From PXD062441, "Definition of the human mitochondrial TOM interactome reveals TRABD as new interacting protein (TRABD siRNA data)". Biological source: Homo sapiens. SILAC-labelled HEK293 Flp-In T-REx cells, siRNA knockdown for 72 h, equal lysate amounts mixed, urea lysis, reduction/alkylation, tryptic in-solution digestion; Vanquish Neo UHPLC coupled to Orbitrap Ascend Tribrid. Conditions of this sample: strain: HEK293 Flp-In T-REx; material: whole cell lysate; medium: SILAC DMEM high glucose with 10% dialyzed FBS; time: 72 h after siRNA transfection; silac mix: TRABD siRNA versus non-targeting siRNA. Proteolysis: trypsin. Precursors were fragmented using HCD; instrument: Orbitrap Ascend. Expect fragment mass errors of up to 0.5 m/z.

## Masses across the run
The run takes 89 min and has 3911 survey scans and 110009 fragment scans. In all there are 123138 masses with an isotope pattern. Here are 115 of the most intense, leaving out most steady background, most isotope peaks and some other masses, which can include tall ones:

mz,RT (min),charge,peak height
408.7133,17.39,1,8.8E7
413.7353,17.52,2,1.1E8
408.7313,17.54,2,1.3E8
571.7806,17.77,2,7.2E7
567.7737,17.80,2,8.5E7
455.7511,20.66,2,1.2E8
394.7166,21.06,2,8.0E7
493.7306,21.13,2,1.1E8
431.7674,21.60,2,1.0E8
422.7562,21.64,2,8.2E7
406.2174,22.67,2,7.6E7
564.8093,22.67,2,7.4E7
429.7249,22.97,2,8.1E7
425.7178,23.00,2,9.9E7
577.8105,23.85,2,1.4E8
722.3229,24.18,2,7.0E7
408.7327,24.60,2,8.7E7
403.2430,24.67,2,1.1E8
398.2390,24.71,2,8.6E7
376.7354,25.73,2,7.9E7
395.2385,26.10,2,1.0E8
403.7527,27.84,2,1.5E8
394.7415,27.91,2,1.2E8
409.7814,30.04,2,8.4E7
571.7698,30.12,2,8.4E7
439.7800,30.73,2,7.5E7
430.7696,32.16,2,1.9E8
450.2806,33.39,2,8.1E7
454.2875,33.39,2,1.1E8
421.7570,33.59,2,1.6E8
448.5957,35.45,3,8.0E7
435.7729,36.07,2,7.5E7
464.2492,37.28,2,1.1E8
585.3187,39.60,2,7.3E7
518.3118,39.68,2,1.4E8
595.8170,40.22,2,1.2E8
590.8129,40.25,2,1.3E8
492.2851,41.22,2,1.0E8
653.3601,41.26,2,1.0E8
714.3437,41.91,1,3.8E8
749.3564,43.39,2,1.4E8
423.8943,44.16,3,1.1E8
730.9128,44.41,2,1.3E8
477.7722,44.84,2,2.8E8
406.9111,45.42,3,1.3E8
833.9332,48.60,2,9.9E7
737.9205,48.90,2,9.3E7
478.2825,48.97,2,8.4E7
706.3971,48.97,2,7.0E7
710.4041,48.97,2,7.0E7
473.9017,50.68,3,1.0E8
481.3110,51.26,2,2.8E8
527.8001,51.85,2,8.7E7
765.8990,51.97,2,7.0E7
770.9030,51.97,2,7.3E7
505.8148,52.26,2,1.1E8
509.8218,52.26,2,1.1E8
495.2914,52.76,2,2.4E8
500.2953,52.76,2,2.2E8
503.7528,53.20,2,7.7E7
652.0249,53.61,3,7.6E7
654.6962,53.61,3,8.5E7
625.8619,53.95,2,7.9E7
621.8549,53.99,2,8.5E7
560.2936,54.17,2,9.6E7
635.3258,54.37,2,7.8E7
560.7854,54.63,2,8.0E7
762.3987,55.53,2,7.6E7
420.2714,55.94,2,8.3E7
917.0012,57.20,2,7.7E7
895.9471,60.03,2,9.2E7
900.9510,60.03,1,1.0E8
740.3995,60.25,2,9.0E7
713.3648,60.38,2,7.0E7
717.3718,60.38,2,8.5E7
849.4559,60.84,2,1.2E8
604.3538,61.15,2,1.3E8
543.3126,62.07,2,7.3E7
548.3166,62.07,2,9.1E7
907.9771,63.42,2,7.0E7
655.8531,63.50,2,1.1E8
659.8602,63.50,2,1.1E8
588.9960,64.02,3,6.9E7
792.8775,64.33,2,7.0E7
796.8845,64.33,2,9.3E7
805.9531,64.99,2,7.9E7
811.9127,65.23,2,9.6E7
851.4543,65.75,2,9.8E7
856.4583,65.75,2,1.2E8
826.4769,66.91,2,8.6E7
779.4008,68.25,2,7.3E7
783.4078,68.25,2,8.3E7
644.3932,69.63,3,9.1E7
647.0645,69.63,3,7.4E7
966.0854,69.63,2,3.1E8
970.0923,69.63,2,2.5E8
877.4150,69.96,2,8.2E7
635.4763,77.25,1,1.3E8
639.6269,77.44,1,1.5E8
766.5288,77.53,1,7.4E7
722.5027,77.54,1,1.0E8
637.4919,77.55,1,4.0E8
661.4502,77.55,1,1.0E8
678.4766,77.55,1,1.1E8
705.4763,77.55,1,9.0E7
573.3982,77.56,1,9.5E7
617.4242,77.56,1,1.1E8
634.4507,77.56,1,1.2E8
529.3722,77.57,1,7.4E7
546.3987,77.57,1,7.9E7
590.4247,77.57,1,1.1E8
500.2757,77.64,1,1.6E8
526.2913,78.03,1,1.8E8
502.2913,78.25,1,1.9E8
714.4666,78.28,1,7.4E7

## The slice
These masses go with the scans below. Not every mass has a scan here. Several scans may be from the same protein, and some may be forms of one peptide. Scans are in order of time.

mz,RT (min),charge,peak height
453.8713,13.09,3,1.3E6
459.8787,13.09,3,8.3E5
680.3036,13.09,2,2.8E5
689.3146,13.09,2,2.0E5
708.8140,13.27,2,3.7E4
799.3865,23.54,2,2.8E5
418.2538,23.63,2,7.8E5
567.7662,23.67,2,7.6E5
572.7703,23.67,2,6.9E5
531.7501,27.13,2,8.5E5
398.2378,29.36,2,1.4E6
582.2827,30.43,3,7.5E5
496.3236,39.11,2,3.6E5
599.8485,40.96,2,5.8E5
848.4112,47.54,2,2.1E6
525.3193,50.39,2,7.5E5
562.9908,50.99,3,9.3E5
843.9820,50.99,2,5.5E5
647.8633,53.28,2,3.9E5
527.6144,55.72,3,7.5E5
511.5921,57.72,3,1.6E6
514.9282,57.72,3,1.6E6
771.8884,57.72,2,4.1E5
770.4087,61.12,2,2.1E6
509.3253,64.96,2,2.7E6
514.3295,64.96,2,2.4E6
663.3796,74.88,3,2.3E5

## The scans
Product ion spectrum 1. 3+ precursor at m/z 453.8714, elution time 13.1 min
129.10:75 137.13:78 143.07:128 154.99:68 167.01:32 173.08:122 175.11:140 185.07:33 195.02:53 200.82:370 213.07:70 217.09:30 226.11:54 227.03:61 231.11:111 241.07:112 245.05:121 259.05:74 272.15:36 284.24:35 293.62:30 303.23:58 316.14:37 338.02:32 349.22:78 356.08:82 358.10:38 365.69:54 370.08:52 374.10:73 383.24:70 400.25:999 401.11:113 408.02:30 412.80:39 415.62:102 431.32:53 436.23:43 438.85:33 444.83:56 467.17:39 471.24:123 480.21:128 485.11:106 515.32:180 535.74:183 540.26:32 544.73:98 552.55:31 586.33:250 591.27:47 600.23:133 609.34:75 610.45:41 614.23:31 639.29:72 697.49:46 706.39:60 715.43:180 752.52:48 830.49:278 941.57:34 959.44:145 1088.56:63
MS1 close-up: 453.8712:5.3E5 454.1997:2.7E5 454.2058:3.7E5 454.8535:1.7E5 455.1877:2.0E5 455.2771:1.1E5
Call: AAEEEDEADPKR
Probability correct: 99%
Peak identities: 175.11 is y1+, 303.23 is y2+, 400.25 is y3+, 200.82 is y3++, 515.32 is y4+, 586.33 is y5+, 293.62 is y5++, 715.43 is y6+, 830.49 is y7+, 415.62 is y7++, 959.44 is y8+, 480.21 is y8++, 1088.56 is y9+, 544.73 is y9++, 609.34 is y10++, 143.07 is b2+, 272.15 is b3+, 349.22 is y6-H2O++, 471.24 is y8-H2O++, 535.74 is y9-H2O++, 600.23 is y10-H2O++

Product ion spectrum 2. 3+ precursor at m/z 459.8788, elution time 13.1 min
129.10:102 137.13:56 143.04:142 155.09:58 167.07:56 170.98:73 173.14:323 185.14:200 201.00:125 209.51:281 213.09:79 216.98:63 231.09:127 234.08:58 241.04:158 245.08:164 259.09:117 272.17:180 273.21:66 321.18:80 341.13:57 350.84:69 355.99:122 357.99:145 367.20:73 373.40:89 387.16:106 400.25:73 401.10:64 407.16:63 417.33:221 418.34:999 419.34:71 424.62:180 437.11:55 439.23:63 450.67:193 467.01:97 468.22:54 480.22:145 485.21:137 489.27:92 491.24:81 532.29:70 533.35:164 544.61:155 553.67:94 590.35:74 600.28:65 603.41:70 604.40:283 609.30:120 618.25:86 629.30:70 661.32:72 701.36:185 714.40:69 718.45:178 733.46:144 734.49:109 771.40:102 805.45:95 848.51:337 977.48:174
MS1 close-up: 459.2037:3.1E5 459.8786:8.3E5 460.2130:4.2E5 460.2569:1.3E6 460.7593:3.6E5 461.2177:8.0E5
Compared with scan 1, this peptide measures about 18.02 Da heavier. Recurring here: scan 1's b2+ and b3+. Moved by the same mass: scan 1's y2+ to 321.18, y3+ to 418.34, y4+ to 533.35, y5+ to 604.40, y6+ to 733.46.
Call: AAEEEDEADPK(+8.01)R(+10.01)
Probability correct: 99%
Peak identities: 185.14 is y1+, 321.18 is y2+, 418.34 is y3+, 533.35 is y4+, 604.40 is y5+, 733.46 is y6+, 367.20 is y6++, 848.51 is y7+, 424.62 is y7++, 977.48 is y8+, 489.27 is y8++, 553.67 is y9++, 618.25 is y10++, 143.04 is b2+, 272.17 is b3+, 167.07 is y1-H2O+, 400.25 is y3-H2O+, 609.30 is y10-H2O++, 419.34 is y3+ isotope

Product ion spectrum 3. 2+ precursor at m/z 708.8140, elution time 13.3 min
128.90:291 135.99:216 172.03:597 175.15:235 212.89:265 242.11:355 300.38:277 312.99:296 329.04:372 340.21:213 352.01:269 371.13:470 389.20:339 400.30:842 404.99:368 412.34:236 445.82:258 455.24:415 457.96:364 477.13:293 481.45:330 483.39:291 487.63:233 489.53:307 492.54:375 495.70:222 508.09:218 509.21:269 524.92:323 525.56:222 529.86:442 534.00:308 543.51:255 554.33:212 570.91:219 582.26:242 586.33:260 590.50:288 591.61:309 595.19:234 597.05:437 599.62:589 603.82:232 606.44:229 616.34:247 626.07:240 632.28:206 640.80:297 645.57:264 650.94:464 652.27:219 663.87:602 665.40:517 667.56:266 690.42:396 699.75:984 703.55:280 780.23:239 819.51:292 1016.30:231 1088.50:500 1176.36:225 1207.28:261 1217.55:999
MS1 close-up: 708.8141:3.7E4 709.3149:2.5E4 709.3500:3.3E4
Relative to scan 1, the neutral mass is about 57.02 Da heavier. Recurring here: scan 1's y1+, y3+, y5+ and y9+. Shifted by that mass: scan 1's b3+ to 329.04.
Call: (+57.02)-AAEEEDEADPKR
Probability correct: 90%
Peak identities: 175.15 is y1+, 400.30 is y3+, 586.33 is y5+, 1088.50 is y9+, 1217.55 is y10+, 329.04 is b3+, 172.03 is a2+, 699.75 is parent-H2O++

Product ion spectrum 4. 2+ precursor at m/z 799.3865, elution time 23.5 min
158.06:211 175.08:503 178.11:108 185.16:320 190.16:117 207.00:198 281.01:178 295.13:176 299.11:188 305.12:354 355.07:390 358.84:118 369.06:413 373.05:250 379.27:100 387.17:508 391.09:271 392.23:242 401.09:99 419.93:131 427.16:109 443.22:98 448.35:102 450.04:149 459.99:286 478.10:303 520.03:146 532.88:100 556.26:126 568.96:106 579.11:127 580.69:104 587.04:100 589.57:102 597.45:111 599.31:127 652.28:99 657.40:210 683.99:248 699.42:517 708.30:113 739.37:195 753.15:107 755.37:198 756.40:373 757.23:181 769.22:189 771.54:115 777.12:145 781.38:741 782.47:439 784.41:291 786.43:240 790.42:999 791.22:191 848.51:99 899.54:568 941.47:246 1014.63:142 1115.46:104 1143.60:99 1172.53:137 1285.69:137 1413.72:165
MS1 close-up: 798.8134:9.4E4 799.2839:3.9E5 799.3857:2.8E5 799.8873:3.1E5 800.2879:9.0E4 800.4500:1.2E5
Call: SSGGR(+10.01)EDLESSGLQR(+10.01)
Probability correct: 99%
Peak identities: 185.16 is y1+, 657.40 is y6+, 786.43 is y7+, 899.54 is y8+, 1014.63 is y9+, 1143.60 is y10+, 683.99 is y12++, 175.08 is b2+, 699.42 is b7+, 941.47 is b9+, 1115.46 is b11+, 1172.53 is b12+, 587.04 is b12++, 1285.69 is b13+, 1413.72 is b14+, 295.13 is y2-H2O+, 556.26 is a6+, 784.41 is a8+, 790.42 is parent-H2O++

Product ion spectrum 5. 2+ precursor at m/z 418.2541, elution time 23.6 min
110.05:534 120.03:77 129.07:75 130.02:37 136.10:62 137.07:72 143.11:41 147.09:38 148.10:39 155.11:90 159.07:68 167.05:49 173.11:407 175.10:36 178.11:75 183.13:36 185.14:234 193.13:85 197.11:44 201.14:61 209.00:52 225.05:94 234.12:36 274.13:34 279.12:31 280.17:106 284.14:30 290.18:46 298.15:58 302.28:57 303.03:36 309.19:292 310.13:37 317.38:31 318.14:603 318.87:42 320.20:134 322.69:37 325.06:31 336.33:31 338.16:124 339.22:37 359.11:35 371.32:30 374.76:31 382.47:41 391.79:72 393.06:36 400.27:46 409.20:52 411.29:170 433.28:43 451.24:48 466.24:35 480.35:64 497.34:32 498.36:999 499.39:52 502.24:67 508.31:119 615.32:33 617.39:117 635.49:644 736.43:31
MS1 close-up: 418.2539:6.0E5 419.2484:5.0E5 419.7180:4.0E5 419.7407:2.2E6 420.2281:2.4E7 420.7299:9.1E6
Call: SLHSIIR(+10.01)
Probability correct: 99%
Peak identities: 185.14 is y1+, 298.15 is y2+, 411.29 is y3+, 498.36 is y4+, 635.49 is y5+, 318.14 is y5++, 201.14 is b2+, 338.16 is b3+, 280.17 is y2-H2O+, 480.35 is y4-H2O+, 617.39 is y5-H2O+, 309.19 is y5-H2O++, 183.13 is b2-H2O+, 320.20 is b3-H2O+, 173.11 is a2+, 110.05 is imm H, 499.39 is y4+ isotope

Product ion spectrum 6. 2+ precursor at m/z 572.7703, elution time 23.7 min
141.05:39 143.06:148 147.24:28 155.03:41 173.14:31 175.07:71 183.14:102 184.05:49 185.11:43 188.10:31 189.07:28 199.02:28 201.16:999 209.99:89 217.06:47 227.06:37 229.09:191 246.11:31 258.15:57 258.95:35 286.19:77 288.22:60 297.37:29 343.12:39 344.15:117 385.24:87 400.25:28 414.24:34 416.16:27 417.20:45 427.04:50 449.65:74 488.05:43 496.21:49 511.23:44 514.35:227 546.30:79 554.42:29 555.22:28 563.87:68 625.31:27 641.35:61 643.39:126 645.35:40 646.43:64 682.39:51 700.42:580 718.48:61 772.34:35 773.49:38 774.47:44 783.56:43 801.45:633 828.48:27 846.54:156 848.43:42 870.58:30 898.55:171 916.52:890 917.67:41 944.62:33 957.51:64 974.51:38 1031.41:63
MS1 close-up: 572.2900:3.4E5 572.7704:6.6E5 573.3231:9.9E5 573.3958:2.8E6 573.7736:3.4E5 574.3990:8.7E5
Call: DLDTGEEVTR(+10.01)
Probability correct: 99%
Peak identities: 286.19 is y2+, 385.24 is y3+, 514.35 is y4+, 643.39 is y5+, 700.42 is y6+, 801.45 is y7+, 916.52 is y8+, 229.09 is b2+, 344.15 is b3+, 625.31 is y5-H2O+, 682.39 is y6-H2O+, 898.55 is y8-H2O+, 201.16 is a2+, 417.20 is a4+, 917.67 is y8+ isotope

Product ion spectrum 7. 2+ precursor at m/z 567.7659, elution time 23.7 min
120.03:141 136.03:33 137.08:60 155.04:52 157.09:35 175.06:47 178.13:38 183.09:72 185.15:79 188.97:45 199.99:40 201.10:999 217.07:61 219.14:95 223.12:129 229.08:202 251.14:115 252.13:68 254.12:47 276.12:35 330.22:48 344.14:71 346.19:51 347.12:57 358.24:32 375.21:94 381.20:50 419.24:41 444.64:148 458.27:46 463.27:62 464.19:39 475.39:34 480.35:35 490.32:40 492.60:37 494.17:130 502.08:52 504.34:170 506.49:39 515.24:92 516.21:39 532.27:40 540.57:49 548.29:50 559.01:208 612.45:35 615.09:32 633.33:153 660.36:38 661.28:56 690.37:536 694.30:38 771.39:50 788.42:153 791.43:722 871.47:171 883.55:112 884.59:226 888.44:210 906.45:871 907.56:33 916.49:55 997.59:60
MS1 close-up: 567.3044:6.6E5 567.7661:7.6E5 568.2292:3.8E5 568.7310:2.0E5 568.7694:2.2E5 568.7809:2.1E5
Relative to scan 6, this peptide measures about 10.01 Da lighter. Recurring here: scan 6's b2+ and b3+. Shifted by that mass: that scan's y2+ to 276.12, y3+ to 375.21, y4+ to 504.34, y5+ to 633.33, y6+ to 690.37.
Call: DLDTGEEVTR
Probability correct: 99%
Peak identities: 175.06 is y1+, 276.12 is y2+, 375.21 is y3+, 504.34 is y4+, 633.33 is y5+, 690.37 is y6+, 791.43 is y7+, 906.45 is y8+, 229.08 is b2+, 344.14 is b3+, 157.09 is y1-H2O+, 358.24 is y3-NH3+, 888.44 is y8-H2O+, 201.10 is a2+, 559.01 is parent-H2O++, 907.56 is y8+ isotope

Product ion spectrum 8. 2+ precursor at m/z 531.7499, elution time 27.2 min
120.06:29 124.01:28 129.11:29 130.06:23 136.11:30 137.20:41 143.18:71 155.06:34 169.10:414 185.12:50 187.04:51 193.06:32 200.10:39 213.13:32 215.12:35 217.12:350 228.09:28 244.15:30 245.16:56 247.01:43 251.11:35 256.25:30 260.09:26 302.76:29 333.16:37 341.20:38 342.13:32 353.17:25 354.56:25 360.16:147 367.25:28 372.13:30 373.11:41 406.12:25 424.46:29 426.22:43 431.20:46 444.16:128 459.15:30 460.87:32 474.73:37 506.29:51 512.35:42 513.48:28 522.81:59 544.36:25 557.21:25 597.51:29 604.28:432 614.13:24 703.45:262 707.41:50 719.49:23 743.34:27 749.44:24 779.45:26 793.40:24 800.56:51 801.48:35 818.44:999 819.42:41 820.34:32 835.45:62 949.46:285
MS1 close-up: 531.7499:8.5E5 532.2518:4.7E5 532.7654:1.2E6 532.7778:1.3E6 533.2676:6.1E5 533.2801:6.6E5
Call: LMDVC(+57.02)ATSR(+10.01)
Probability correct: 99%
Peak identities: 185.12 is y1+, 373.11 is y3+, 444.16 is y4+, 604.28 is y5+, 703.45 is y6+, 818.44 is y7+, 949.46 is y8+, 245.16 is b2+, 360.16 is b3+, 459.15 is b4+, 426.22 is y4-H2O+, 217.12 is a2+, 431.20 is a4+, 819.42 is y7+ isotope

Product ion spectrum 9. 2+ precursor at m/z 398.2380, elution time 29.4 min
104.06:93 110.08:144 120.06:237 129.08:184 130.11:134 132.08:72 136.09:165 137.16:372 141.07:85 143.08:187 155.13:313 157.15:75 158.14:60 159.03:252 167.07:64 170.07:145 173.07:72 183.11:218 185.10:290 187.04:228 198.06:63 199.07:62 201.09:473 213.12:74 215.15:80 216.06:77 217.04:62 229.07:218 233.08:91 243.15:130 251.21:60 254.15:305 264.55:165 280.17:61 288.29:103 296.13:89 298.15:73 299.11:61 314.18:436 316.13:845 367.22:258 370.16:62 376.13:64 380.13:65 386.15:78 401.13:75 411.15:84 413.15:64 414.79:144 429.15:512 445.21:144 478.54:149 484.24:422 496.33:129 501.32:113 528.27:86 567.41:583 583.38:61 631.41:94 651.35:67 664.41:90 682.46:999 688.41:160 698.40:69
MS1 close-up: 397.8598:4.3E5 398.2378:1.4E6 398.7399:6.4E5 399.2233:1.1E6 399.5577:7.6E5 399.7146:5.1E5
Call: LDAELVK(+8.01)
Probability correct: 99%
Peak identities: 155.13 is y1+, 254.15 is y2+, 367.22 is y3+, 496.33 is y4+, 567.41 is y5+, 682.46 is y6+, 229.07 is b2+, 429.15 is b4+, 137.16 is y1-H2O+, 411.15 is b4-H2O+, 201.09 is a2+, 401.13 is a4+

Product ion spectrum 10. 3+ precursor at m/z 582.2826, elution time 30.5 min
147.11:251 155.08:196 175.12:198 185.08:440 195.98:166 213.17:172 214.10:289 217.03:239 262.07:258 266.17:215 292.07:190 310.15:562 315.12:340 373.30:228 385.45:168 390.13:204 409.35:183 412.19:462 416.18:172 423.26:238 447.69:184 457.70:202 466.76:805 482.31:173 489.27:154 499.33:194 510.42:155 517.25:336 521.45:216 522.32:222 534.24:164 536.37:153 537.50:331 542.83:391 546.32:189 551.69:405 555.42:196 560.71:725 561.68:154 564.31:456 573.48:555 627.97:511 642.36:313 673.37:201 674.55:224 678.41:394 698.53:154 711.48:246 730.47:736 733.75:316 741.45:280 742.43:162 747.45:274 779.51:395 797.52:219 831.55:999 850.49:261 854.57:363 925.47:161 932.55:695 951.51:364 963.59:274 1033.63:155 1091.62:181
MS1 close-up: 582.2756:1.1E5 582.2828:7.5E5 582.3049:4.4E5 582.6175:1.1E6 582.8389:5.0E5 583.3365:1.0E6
Call: FNQTYQLAHGTAEEK(+8.01)
Probability correct: 99%
Peak identities: 155.08 is y1+, 642.36 is y6+, 779.51 is y7+, 850.49 is y8+, 963.59 is y9+, 482.31 is y9++, 1091.62 is y10+, 546.32 is y10++, 627.97 is y11++, 678.41 is y12++, 262.07 is b2+, 266.17 is y2-H2O+, 373.30 is b3-NH3+, 390.13 is b3+ or y7++

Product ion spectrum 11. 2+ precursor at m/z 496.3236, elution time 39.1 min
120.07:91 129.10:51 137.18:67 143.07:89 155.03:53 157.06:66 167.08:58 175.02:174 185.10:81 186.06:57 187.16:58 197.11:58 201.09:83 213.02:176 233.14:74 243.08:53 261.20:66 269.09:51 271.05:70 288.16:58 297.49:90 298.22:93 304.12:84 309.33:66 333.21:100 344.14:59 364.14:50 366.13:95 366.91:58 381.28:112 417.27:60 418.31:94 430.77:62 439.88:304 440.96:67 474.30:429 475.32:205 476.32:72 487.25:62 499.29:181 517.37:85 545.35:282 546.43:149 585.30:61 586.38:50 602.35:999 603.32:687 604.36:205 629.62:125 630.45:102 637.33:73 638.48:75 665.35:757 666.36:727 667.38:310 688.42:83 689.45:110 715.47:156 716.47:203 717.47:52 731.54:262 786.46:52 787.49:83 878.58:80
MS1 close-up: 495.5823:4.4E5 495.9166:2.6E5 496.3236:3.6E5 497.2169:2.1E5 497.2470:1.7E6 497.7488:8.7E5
Call: IFTLK(+8.01)PVR(+10.01)
Probability correct: 99%
Peak identities: 185.10 is y1+, 381.28 is y3+, 517.37 is y4+, 731.54 is y6+, 878.58 is y7+, 439.88 is y7++, 261.20 is b2+, 167.08 is y1-H2O+, 243.08 is b2-H2O+, 344.14 is b3-H2O+, 233.14 is a2+, 120.07 is imm F

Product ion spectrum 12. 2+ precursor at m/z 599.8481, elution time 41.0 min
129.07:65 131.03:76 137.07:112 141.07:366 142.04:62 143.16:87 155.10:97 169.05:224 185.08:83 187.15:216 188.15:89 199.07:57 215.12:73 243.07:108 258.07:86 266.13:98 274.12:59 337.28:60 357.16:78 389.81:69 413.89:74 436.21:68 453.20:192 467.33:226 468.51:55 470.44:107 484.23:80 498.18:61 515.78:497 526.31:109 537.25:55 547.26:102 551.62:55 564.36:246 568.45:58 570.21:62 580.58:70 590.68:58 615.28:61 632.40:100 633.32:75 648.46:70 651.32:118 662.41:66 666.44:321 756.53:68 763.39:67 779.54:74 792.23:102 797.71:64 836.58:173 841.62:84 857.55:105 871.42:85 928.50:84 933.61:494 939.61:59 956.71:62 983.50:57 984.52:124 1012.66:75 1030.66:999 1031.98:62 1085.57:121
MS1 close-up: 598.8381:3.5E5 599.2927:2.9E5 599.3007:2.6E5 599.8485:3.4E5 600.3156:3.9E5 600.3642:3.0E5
Call: APPPGLPAETIK(+8.01)
Probability correct: 99%
Peak identities: 155.10 is y1+, 666.44 is y6+, 779.54 is y7+, 836.58 is y8+, 933.61 is y9+, 467.33 is y9++, 1030.66 is y10+, 515.78 is y10++, 564.36 is y11++, 169.05 is b2+, 266.13 is b3+, 137.07 is y1-H2O+, 648.46 is y6-H2O+, 1012.66 is y10-H2O+, 141.07 is a2+

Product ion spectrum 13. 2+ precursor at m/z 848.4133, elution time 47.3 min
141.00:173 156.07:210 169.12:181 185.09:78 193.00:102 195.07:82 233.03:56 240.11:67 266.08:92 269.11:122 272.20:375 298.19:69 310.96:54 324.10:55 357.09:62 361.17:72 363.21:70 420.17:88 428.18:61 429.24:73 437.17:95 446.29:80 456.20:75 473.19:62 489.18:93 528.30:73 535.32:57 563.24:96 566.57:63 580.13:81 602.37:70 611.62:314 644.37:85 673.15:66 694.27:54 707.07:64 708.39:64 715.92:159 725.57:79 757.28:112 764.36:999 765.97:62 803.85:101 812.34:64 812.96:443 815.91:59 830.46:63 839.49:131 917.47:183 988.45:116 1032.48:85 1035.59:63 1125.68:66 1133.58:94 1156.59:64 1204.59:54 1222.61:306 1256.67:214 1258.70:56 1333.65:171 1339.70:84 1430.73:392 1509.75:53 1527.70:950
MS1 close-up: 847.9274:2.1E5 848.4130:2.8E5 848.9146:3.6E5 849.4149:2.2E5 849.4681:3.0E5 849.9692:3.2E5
Call: APPPSLTDC(+57.02)IGTVDSR(+10.01)
Probability correct: 99%
Peak identities: 185.09 is y1+, 272.20 is y2+, 644.37 is y6+, 757.28 is y7+, 917.47 is y8+, 1032.48 is y9+, 1133.58 is y10+, 1333.65 is y12+, 1430.73 is y13+, 715.92 is y13++, 1527.70 is y14+, 764.36 is y14++, 812.96 is y15++, 169.12 is b2+, 266.08 is b3+, 363.21 is b4+, 563.24 is b6+, 1509.75 is y14-H2O+, 141.00 is a2+, 535.32 is a6+, 839.49 is parent-H2O++

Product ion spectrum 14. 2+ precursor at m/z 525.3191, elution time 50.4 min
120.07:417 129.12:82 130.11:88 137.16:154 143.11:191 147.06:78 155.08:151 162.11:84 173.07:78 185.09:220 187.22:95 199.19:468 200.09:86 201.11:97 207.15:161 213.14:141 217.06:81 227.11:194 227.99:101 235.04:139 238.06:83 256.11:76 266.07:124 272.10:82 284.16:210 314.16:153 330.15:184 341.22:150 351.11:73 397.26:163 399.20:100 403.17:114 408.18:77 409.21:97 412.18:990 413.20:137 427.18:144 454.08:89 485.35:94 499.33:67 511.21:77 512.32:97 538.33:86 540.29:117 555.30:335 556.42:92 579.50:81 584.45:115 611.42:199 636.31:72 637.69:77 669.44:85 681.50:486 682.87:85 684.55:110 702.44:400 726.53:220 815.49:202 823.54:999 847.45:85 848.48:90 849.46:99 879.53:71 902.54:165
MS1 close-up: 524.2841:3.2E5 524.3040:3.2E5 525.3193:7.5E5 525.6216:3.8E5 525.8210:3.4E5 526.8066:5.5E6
Call: LLPDTILEK(+8.01)
Probability correct: 99%
Peak identities: 155.08 is y1+, 284.16 is y2+, 397.26 is y3+, 611.42 is y5+, 726.53 is y6+, 823.54 is y7+, 412.18 is y7++, 227.11 is b2+, 540.29 is b5+, 137.16 is y1-H2O+, 636.31 is b6-NH3+, 199.19 is a2+, 512.32 is a5+

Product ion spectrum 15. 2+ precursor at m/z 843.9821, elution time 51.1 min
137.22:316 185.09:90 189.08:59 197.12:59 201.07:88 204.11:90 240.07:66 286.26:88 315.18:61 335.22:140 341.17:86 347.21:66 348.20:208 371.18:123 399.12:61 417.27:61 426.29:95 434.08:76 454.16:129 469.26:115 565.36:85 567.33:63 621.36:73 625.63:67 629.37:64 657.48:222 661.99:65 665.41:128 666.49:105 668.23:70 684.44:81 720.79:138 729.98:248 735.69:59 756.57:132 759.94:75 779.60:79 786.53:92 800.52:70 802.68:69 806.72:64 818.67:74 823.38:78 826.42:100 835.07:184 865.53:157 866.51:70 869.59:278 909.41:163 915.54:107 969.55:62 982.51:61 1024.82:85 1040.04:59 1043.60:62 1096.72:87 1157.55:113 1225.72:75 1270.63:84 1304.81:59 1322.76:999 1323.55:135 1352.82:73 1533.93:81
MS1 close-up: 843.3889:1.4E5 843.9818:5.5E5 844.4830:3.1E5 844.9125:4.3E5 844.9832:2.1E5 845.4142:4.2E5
Call: DLK(+8.01)PENILVTSGGTVK(+8.01)
Probability correct: 99%
Peak identities: 469.26 is y5+, 657.48 is y7+, 756.57 is y8+, 869.59 is y9+, 982.51 is y10+, 1096.72 is y11+, 1225.72 is y12+, 1322.76 is y13+, 661.99 is y13++, 729.98 is y14++, 786.53 is y15++, 818.67 is b7+, 137.22 is y1-H2O+, 426.29 is y9-H2O++, 347.21 is b3-H2O+, 348.20 is b3-NH3+, 800.52 is b7-H2O+, 201.07 is a2+, 835.07 is parent-H2O++

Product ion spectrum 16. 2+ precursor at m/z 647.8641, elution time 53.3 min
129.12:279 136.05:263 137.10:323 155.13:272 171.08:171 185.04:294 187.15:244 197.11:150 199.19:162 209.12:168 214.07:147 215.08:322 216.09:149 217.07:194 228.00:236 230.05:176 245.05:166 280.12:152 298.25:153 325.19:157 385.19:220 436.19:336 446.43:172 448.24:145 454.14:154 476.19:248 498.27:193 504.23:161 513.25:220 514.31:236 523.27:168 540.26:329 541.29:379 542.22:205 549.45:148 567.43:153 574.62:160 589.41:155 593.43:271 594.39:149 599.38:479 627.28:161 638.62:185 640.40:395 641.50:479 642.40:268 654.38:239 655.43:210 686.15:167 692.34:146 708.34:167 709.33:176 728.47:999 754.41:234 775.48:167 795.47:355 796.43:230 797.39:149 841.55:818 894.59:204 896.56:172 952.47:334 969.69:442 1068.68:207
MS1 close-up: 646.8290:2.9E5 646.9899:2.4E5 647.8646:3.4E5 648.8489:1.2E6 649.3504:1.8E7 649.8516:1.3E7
Call: EPVQLETLSIR(+10.01)
Probability correct: 99%
Peak identities: 185.04 is y1+, 385.19 is y3+, 498.27 is y4+, 599.38 is y5+, 728.47 is y6+, 841.55 is y7+, 969.69 is y8+, 1068.68 is y9+, 454.14 is b4+, 567.43 is b5+, 209.12 is b2-H2O+, 436.19 is b4-H2O+, 199.19 is a2+, 298.25 is y2+ or a3+

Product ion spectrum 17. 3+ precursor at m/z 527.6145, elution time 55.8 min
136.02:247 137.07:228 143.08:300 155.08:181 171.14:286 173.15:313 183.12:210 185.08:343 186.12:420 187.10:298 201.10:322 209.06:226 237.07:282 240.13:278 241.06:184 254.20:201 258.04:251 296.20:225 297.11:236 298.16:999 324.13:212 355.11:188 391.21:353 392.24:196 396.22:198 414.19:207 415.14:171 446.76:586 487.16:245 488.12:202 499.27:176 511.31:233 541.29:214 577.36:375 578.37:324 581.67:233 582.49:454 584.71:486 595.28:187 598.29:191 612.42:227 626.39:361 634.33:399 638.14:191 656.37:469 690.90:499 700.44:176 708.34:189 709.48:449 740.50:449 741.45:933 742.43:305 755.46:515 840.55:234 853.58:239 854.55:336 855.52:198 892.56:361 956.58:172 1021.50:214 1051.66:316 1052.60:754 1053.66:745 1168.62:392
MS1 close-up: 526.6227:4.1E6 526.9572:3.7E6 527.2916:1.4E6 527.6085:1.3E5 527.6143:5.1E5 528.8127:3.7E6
Call: VTLVFEHVDQDLR(+10.01)
Probability correct: 99%
Peak identities: 185.08 is y1+, 298.16 is y2+, 541.29 is y4+, 656.37 is y5+, 755.46 is y6+, 892.56 is y7+, 446.76 is y7++, 1021.50 is y8+, 511.31 is y8++, 634.33 is y10++, 690.90 is y11++, 741.45 is y12++, 201.10 is b2+, 414.19 is b7++, 396.22 is y3-NH3+, 183.12 is b2-H2O+, 296.20 is b3-H2O+, 173.15 is a2+, 584.71 is y9++ or b10++, 1168.62 is y9+ or b10+

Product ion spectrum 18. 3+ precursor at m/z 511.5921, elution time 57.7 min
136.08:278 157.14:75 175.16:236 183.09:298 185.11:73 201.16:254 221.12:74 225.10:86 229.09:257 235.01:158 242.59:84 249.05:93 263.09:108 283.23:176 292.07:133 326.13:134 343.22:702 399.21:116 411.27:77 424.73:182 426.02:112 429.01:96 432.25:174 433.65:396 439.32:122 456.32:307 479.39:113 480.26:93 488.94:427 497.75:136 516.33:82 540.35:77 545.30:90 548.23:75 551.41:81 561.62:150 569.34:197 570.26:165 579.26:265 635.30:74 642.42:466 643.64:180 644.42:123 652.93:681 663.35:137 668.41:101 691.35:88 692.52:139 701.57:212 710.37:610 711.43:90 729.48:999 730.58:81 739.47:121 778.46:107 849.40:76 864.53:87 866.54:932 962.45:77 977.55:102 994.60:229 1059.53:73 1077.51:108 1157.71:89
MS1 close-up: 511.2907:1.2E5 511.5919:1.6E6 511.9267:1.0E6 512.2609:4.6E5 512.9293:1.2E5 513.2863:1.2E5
Call: LDFYQHSWLPAR
Probability correct: 99%
Peak identities: 175.16 is y1+, 343.22 is y3+, 456.32 is y4+, 642.42 is y5+, 729.48 is y6+, 866.54 is y7+, 433.65 is y7++, 994.60 is y8+, 497.75 is y8++, 1157.71 is y9+, 579.26 is y9++, 652.93 is y10++, 710.37 is y11++, 1077.51 is b8+, 157.14 is y1-H2O+, 439.32 is y4-NH3+, 849.40 is y7-NH3+, 977.55 is y8-NH3+, 488.94 is y8-H2O++, 701.57 is y11-H2O++, 1059.53 is b8-H2O+, 635.30 is b10-H2O++, 201.16 is a2+, 136.08 is imm Y, 730.58 is y6+ isotope

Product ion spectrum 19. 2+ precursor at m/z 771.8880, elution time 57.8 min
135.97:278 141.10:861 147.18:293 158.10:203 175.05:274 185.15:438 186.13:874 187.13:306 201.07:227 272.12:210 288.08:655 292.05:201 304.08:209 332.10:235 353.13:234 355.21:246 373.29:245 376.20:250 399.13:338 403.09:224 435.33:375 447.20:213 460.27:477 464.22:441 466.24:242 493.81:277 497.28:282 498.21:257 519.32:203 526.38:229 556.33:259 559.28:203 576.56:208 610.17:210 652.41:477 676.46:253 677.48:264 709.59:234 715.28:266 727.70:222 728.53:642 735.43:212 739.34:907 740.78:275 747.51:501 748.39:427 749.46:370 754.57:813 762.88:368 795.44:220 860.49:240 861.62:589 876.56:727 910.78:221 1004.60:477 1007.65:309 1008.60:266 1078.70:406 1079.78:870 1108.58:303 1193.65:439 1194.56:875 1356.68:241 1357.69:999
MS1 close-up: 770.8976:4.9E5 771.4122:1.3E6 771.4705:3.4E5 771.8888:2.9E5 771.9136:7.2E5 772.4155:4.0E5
Relative to scan 18, this peptide measures about 10.01 Da heavier. Shifted by that mass: scan 18's y1+ to 185.15, y3+ to 353.13, y4+ to 466.24, y5+ to 652.41, y6+ to 739.34.
Call: LDFYQHSWLPAR(+10.01)
Probability correct: 99%
Peak identities: 185.15 is y1+, 353.13 is y3+, 466.24 is y4+, 652.41 is y5+, 739.34 is y6+, 876.56 is y7+, 1004.60 is y8+, 715.28 is y11++, 376.20 is b3+, 493.81 is y8-H2O++, 201.07 is a2+, 762.88 is parent-H2O++, 135.97 is imm Y

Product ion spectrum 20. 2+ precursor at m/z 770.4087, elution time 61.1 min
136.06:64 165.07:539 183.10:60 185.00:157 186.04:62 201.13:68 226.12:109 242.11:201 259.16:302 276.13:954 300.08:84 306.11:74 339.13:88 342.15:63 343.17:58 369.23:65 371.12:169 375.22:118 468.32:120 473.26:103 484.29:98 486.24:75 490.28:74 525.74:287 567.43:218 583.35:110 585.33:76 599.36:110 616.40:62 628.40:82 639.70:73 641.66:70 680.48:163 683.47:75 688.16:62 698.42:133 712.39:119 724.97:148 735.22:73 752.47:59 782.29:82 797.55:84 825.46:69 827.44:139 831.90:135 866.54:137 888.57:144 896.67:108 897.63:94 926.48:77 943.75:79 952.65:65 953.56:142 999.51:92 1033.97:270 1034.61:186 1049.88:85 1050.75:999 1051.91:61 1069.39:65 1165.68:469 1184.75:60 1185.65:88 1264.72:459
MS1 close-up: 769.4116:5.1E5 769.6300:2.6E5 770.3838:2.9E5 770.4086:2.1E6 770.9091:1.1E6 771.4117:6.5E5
Call: FQVDPSGEIVELAK(+8.01)
Probability correct: 99%
Peak identities: 226.12 is y2+, 339.13 is y3+, 468.32 is y4+, 567.43 is y5+, 680.48 is y6+, 866.54 is y8+, 953.56 is y9+, 1050.75 is y10+, 525.74 is y10++, 1165.68 is y11+, 583.35 is y11++, 1264.72 is y12+, 276.13 is b2+, 375.22 is b3+, 490.28 is b4+, 259.16 is b2-NH3+, 473.26 is b4-NH3+, 1051.91 is y10+ isotope

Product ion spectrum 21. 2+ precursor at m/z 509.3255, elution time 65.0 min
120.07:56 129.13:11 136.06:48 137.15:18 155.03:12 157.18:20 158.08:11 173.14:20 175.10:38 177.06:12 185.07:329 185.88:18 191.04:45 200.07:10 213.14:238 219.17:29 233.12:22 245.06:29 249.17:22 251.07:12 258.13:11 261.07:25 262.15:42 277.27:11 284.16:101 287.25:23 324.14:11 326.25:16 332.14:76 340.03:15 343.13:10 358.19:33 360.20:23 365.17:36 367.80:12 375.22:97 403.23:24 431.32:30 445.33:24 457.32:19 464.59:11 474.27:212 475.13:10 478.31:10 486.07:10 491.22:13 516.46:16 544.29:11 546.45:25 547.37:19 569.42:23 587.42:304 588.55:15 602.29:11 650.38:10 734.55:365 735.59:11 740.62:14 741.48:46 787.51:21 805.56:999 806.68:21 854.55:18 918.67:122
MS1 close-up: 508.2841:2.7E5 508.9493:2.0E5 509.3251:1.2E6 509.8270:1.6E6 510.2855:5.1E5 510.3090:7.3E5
Call: VLAFLVLSR
Probability correct: 99%
Peak identities: 175.10 is y1+, 262.15 is y2+, 375.22 is y3+, 474.27 is y4+, 587.42 is y5+, 734.55 is y6+, 805.56 is y7+, 918.67 is y8+, 213.14 is b2+, 284.16 is b3+, 431.32 is b4+, 157.18 is y1-H2O+, 245.06 is y2-NH3+, 358.19 is y3-NH3+, 569.42 is y5-H2O+, 787.51 is y7-H2O+, 185.07 is a2+, 120.07 is imm F, 475.13 is y4+ isotope, 588.55 is y5+ isotope, 735.59 is y6+ isotope, 806.68 is y7+ isotope

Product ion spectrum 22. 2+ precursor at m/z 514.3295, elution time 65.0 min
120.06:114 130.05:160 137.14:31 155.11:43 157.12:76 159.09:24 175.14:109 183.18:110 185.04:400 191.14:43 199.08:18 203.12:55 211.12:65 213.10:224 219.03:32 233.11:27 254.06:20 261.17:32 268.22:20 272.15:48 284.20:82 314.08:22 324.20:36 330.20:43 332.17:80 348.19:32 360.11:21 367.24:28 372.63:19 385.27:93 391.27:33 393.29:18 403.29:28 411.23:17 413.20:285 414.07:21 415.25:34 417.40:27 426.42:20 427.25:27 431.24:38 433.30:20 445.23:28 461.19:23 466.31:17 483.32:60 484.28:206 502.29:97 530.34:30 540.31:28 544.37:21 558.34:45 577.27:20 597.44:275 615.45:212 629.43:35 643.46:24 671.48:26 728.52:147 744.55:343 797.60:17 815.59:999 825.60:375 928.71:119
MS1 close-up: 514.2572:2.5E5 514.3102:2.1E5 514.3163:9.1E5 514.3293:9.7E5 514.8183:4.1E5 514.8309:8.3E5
Relative to scan 21, the neutral mass is about 10.01 Da heavier. Shared peaks include that scan's b2+, b3+ and b4+. Moved by the same mass: scan 21's y1+ to 185.04, y2+ to 272.15, y3+ to 385.27, y4+ to 484.28, y5+ to 597.44.
Call: VLAFLVLSR(+10.01)
Probability correct: 99%
Peak identities: 185.04 is y1+, 272.15 is y2+, 385.27 is y3+, 484.28 is y4+, 597.44 is y5+, 744.55 is y6+, 815.59 is y7+, 928.71 is y8+, 213.10 is b2+, 284.20 is b3+, 431.24 is b4+, 544.37 is b5+, 643.46 is b6+, 367.24 is y3-H2O+, 466.31 is y4-H2O+, 413.20 is b4-H2O+, 825.60 is b8-H2O+, 403.29 is a4+, 615.45 is a6+, 728.52 is a7+, 120.06 is imm F, 414.07 is b4-H2O+ isotope

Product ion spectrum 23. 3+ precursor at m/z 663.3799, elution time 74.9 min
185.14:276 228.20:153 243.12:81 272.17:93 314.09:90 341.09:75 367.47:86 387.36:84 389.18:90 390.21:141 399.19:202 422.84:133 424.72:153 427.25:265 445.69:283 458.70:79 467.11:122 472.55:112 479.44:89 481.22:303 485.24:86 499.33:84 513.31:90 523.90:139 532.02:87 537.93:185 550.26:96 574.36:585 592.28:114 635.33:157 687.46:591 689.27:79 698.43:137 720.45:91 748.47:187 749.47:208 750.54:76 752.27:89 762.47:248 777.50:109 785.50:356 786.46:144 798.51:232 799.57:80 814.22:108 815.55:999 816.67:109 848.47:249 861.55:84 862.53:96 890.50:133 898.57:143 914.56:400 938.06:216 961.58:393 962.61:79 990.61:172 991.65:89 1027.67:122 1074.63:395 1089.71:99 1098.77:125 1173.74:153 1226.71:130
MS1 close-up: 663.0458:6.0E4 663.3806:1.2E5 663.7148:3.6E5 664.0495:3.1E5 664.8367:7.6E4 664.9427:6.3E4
Call: IGGQVHAVQALVQLFLER(+10.01)
Probability correct: 99%
Peak identities: 185.14 is y1+, 314.09 is y2+, 427.25 is y3+, 574.36 is y4+, 687.46 is y5+, 815.55 is y6+, 914.56 is y7+, 1027.67 is y8+, 1098.77 is y9+, 1226.71 is y10+, 938.06 is y17++, 228.20 is b3+, 592.28 is b6+, 762.47 is b8+, 890.50 is b9+, 445.69 is b9++, 961.58 is b10+, 481.22 is b10++, 1074.63 is b11+, 537.93 is b11++, 1173.74 is b12+, 798.51 is y6-NH3+, 799.57 is y6-NH3+ isotope, 816.67 is y6+ isotope, 962.61 is b10+ isotope

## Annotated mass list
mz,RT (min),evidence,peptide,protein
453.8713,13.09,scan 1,AAEEEDEADPKR,PTMS
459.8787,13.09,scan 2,AAEEEDEADPK(+8.01)R(+10.01),PTMS
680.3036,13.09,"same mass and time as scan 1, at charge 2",AAEEEDEADPKR,PTMS
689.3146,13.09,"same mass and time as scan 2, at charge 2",AAEEEDEADPK(+8.01)R(+10.01),PTMS
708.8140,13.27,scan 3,(+57.02)-AAEEEDEADPKR,PTMS
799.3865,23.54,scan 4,SSGGR(+10.01)EDLESSGLQR(+10.01),JPT1
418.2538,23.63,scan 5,SLHSIIR(+10.01),TTLL12
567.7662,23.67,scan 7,DLDTGEEVTR,TTLL12
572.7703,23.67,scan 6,DLDTGEEVTR(+10.01),TTLL12
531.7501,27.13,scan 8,LMDVC(+57.02)ATSR(+10.01),CDK4
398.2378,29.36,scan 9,LDAELVK(+8.01),CHMP5
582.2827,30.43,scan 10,FNQTYQLAHGTAEEK(+8.01),TTLL12
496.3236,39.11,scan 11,IFTLK(+8.01)PVR(+10.01),SEH1L
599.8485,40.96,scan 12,APPPGLPAETIK(+8.01),CDK4
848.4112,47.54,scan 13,APPPSLTDC(+57.02)IGTVDSR(+10.01),CHMP5
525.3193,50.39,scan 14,LLPDTILEK(+8.01),NOL7
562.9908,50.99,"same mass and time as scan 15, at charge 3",DLK(+8.01)PENILVTSGGTVK(+8.01),CDK4
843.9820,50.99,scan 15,DLK(+8.01)PENILVTSGGTVK(+8.01),CDK4
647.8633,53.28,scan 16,EPVQLETLSIR(+10.01),SNRPD1
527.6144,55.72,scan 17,VTLVFEHVDQDLR(+10.01),CDK4
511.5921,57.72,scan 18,LDFYQHSWLPAR,MYG1
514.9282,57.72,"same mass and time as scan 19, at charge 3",LDFYQHSWLPAR(+10.01),MYG1
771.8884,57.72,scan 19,LDFYQHSWLPAR(+10.01),MYG1
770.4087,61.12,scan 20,FQVDPSGEIVELAK(+8.01),MYG1
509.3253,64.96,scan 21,VLAFLVLSR,NOC2L
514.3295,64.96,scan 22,VLAFLVLSR(+10.01),NOC2L
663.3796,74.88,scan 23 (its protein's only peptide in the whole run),IGGQVHAVQALVQLFLER(+10.01),WAPL (rests on one peptide)

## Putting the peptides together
- Scans 5, 6, 7 and 10: 3 peptides of Tubulin--tyrosine ligase-like protein 12 (TTLL12, Q14166). These scans cover residues 173-187, 231-240 and 434-440 of its 644 residues.
- Scans 8, 12, 15 and 17: 4 peptides of Cyclin-dependent kinase 4 (CDK4, P11802). These scans cover residues 74-82, 89-101, 107-118 and 140-155 of its 303 residues.
- Scans 9 and 13: 2 peptides of Charged multivesicular body protein 5 (CHMP5, Q9NZZ3). These scans cover residues 12-27 and 38-44 of its 219 residues.
- Scans 18, 19 and 20: 2 peptides of MYG1 exonuclease (MYG1, Q9HB07). These scans cover residues 232-243 and 254-267 of its 376 residues.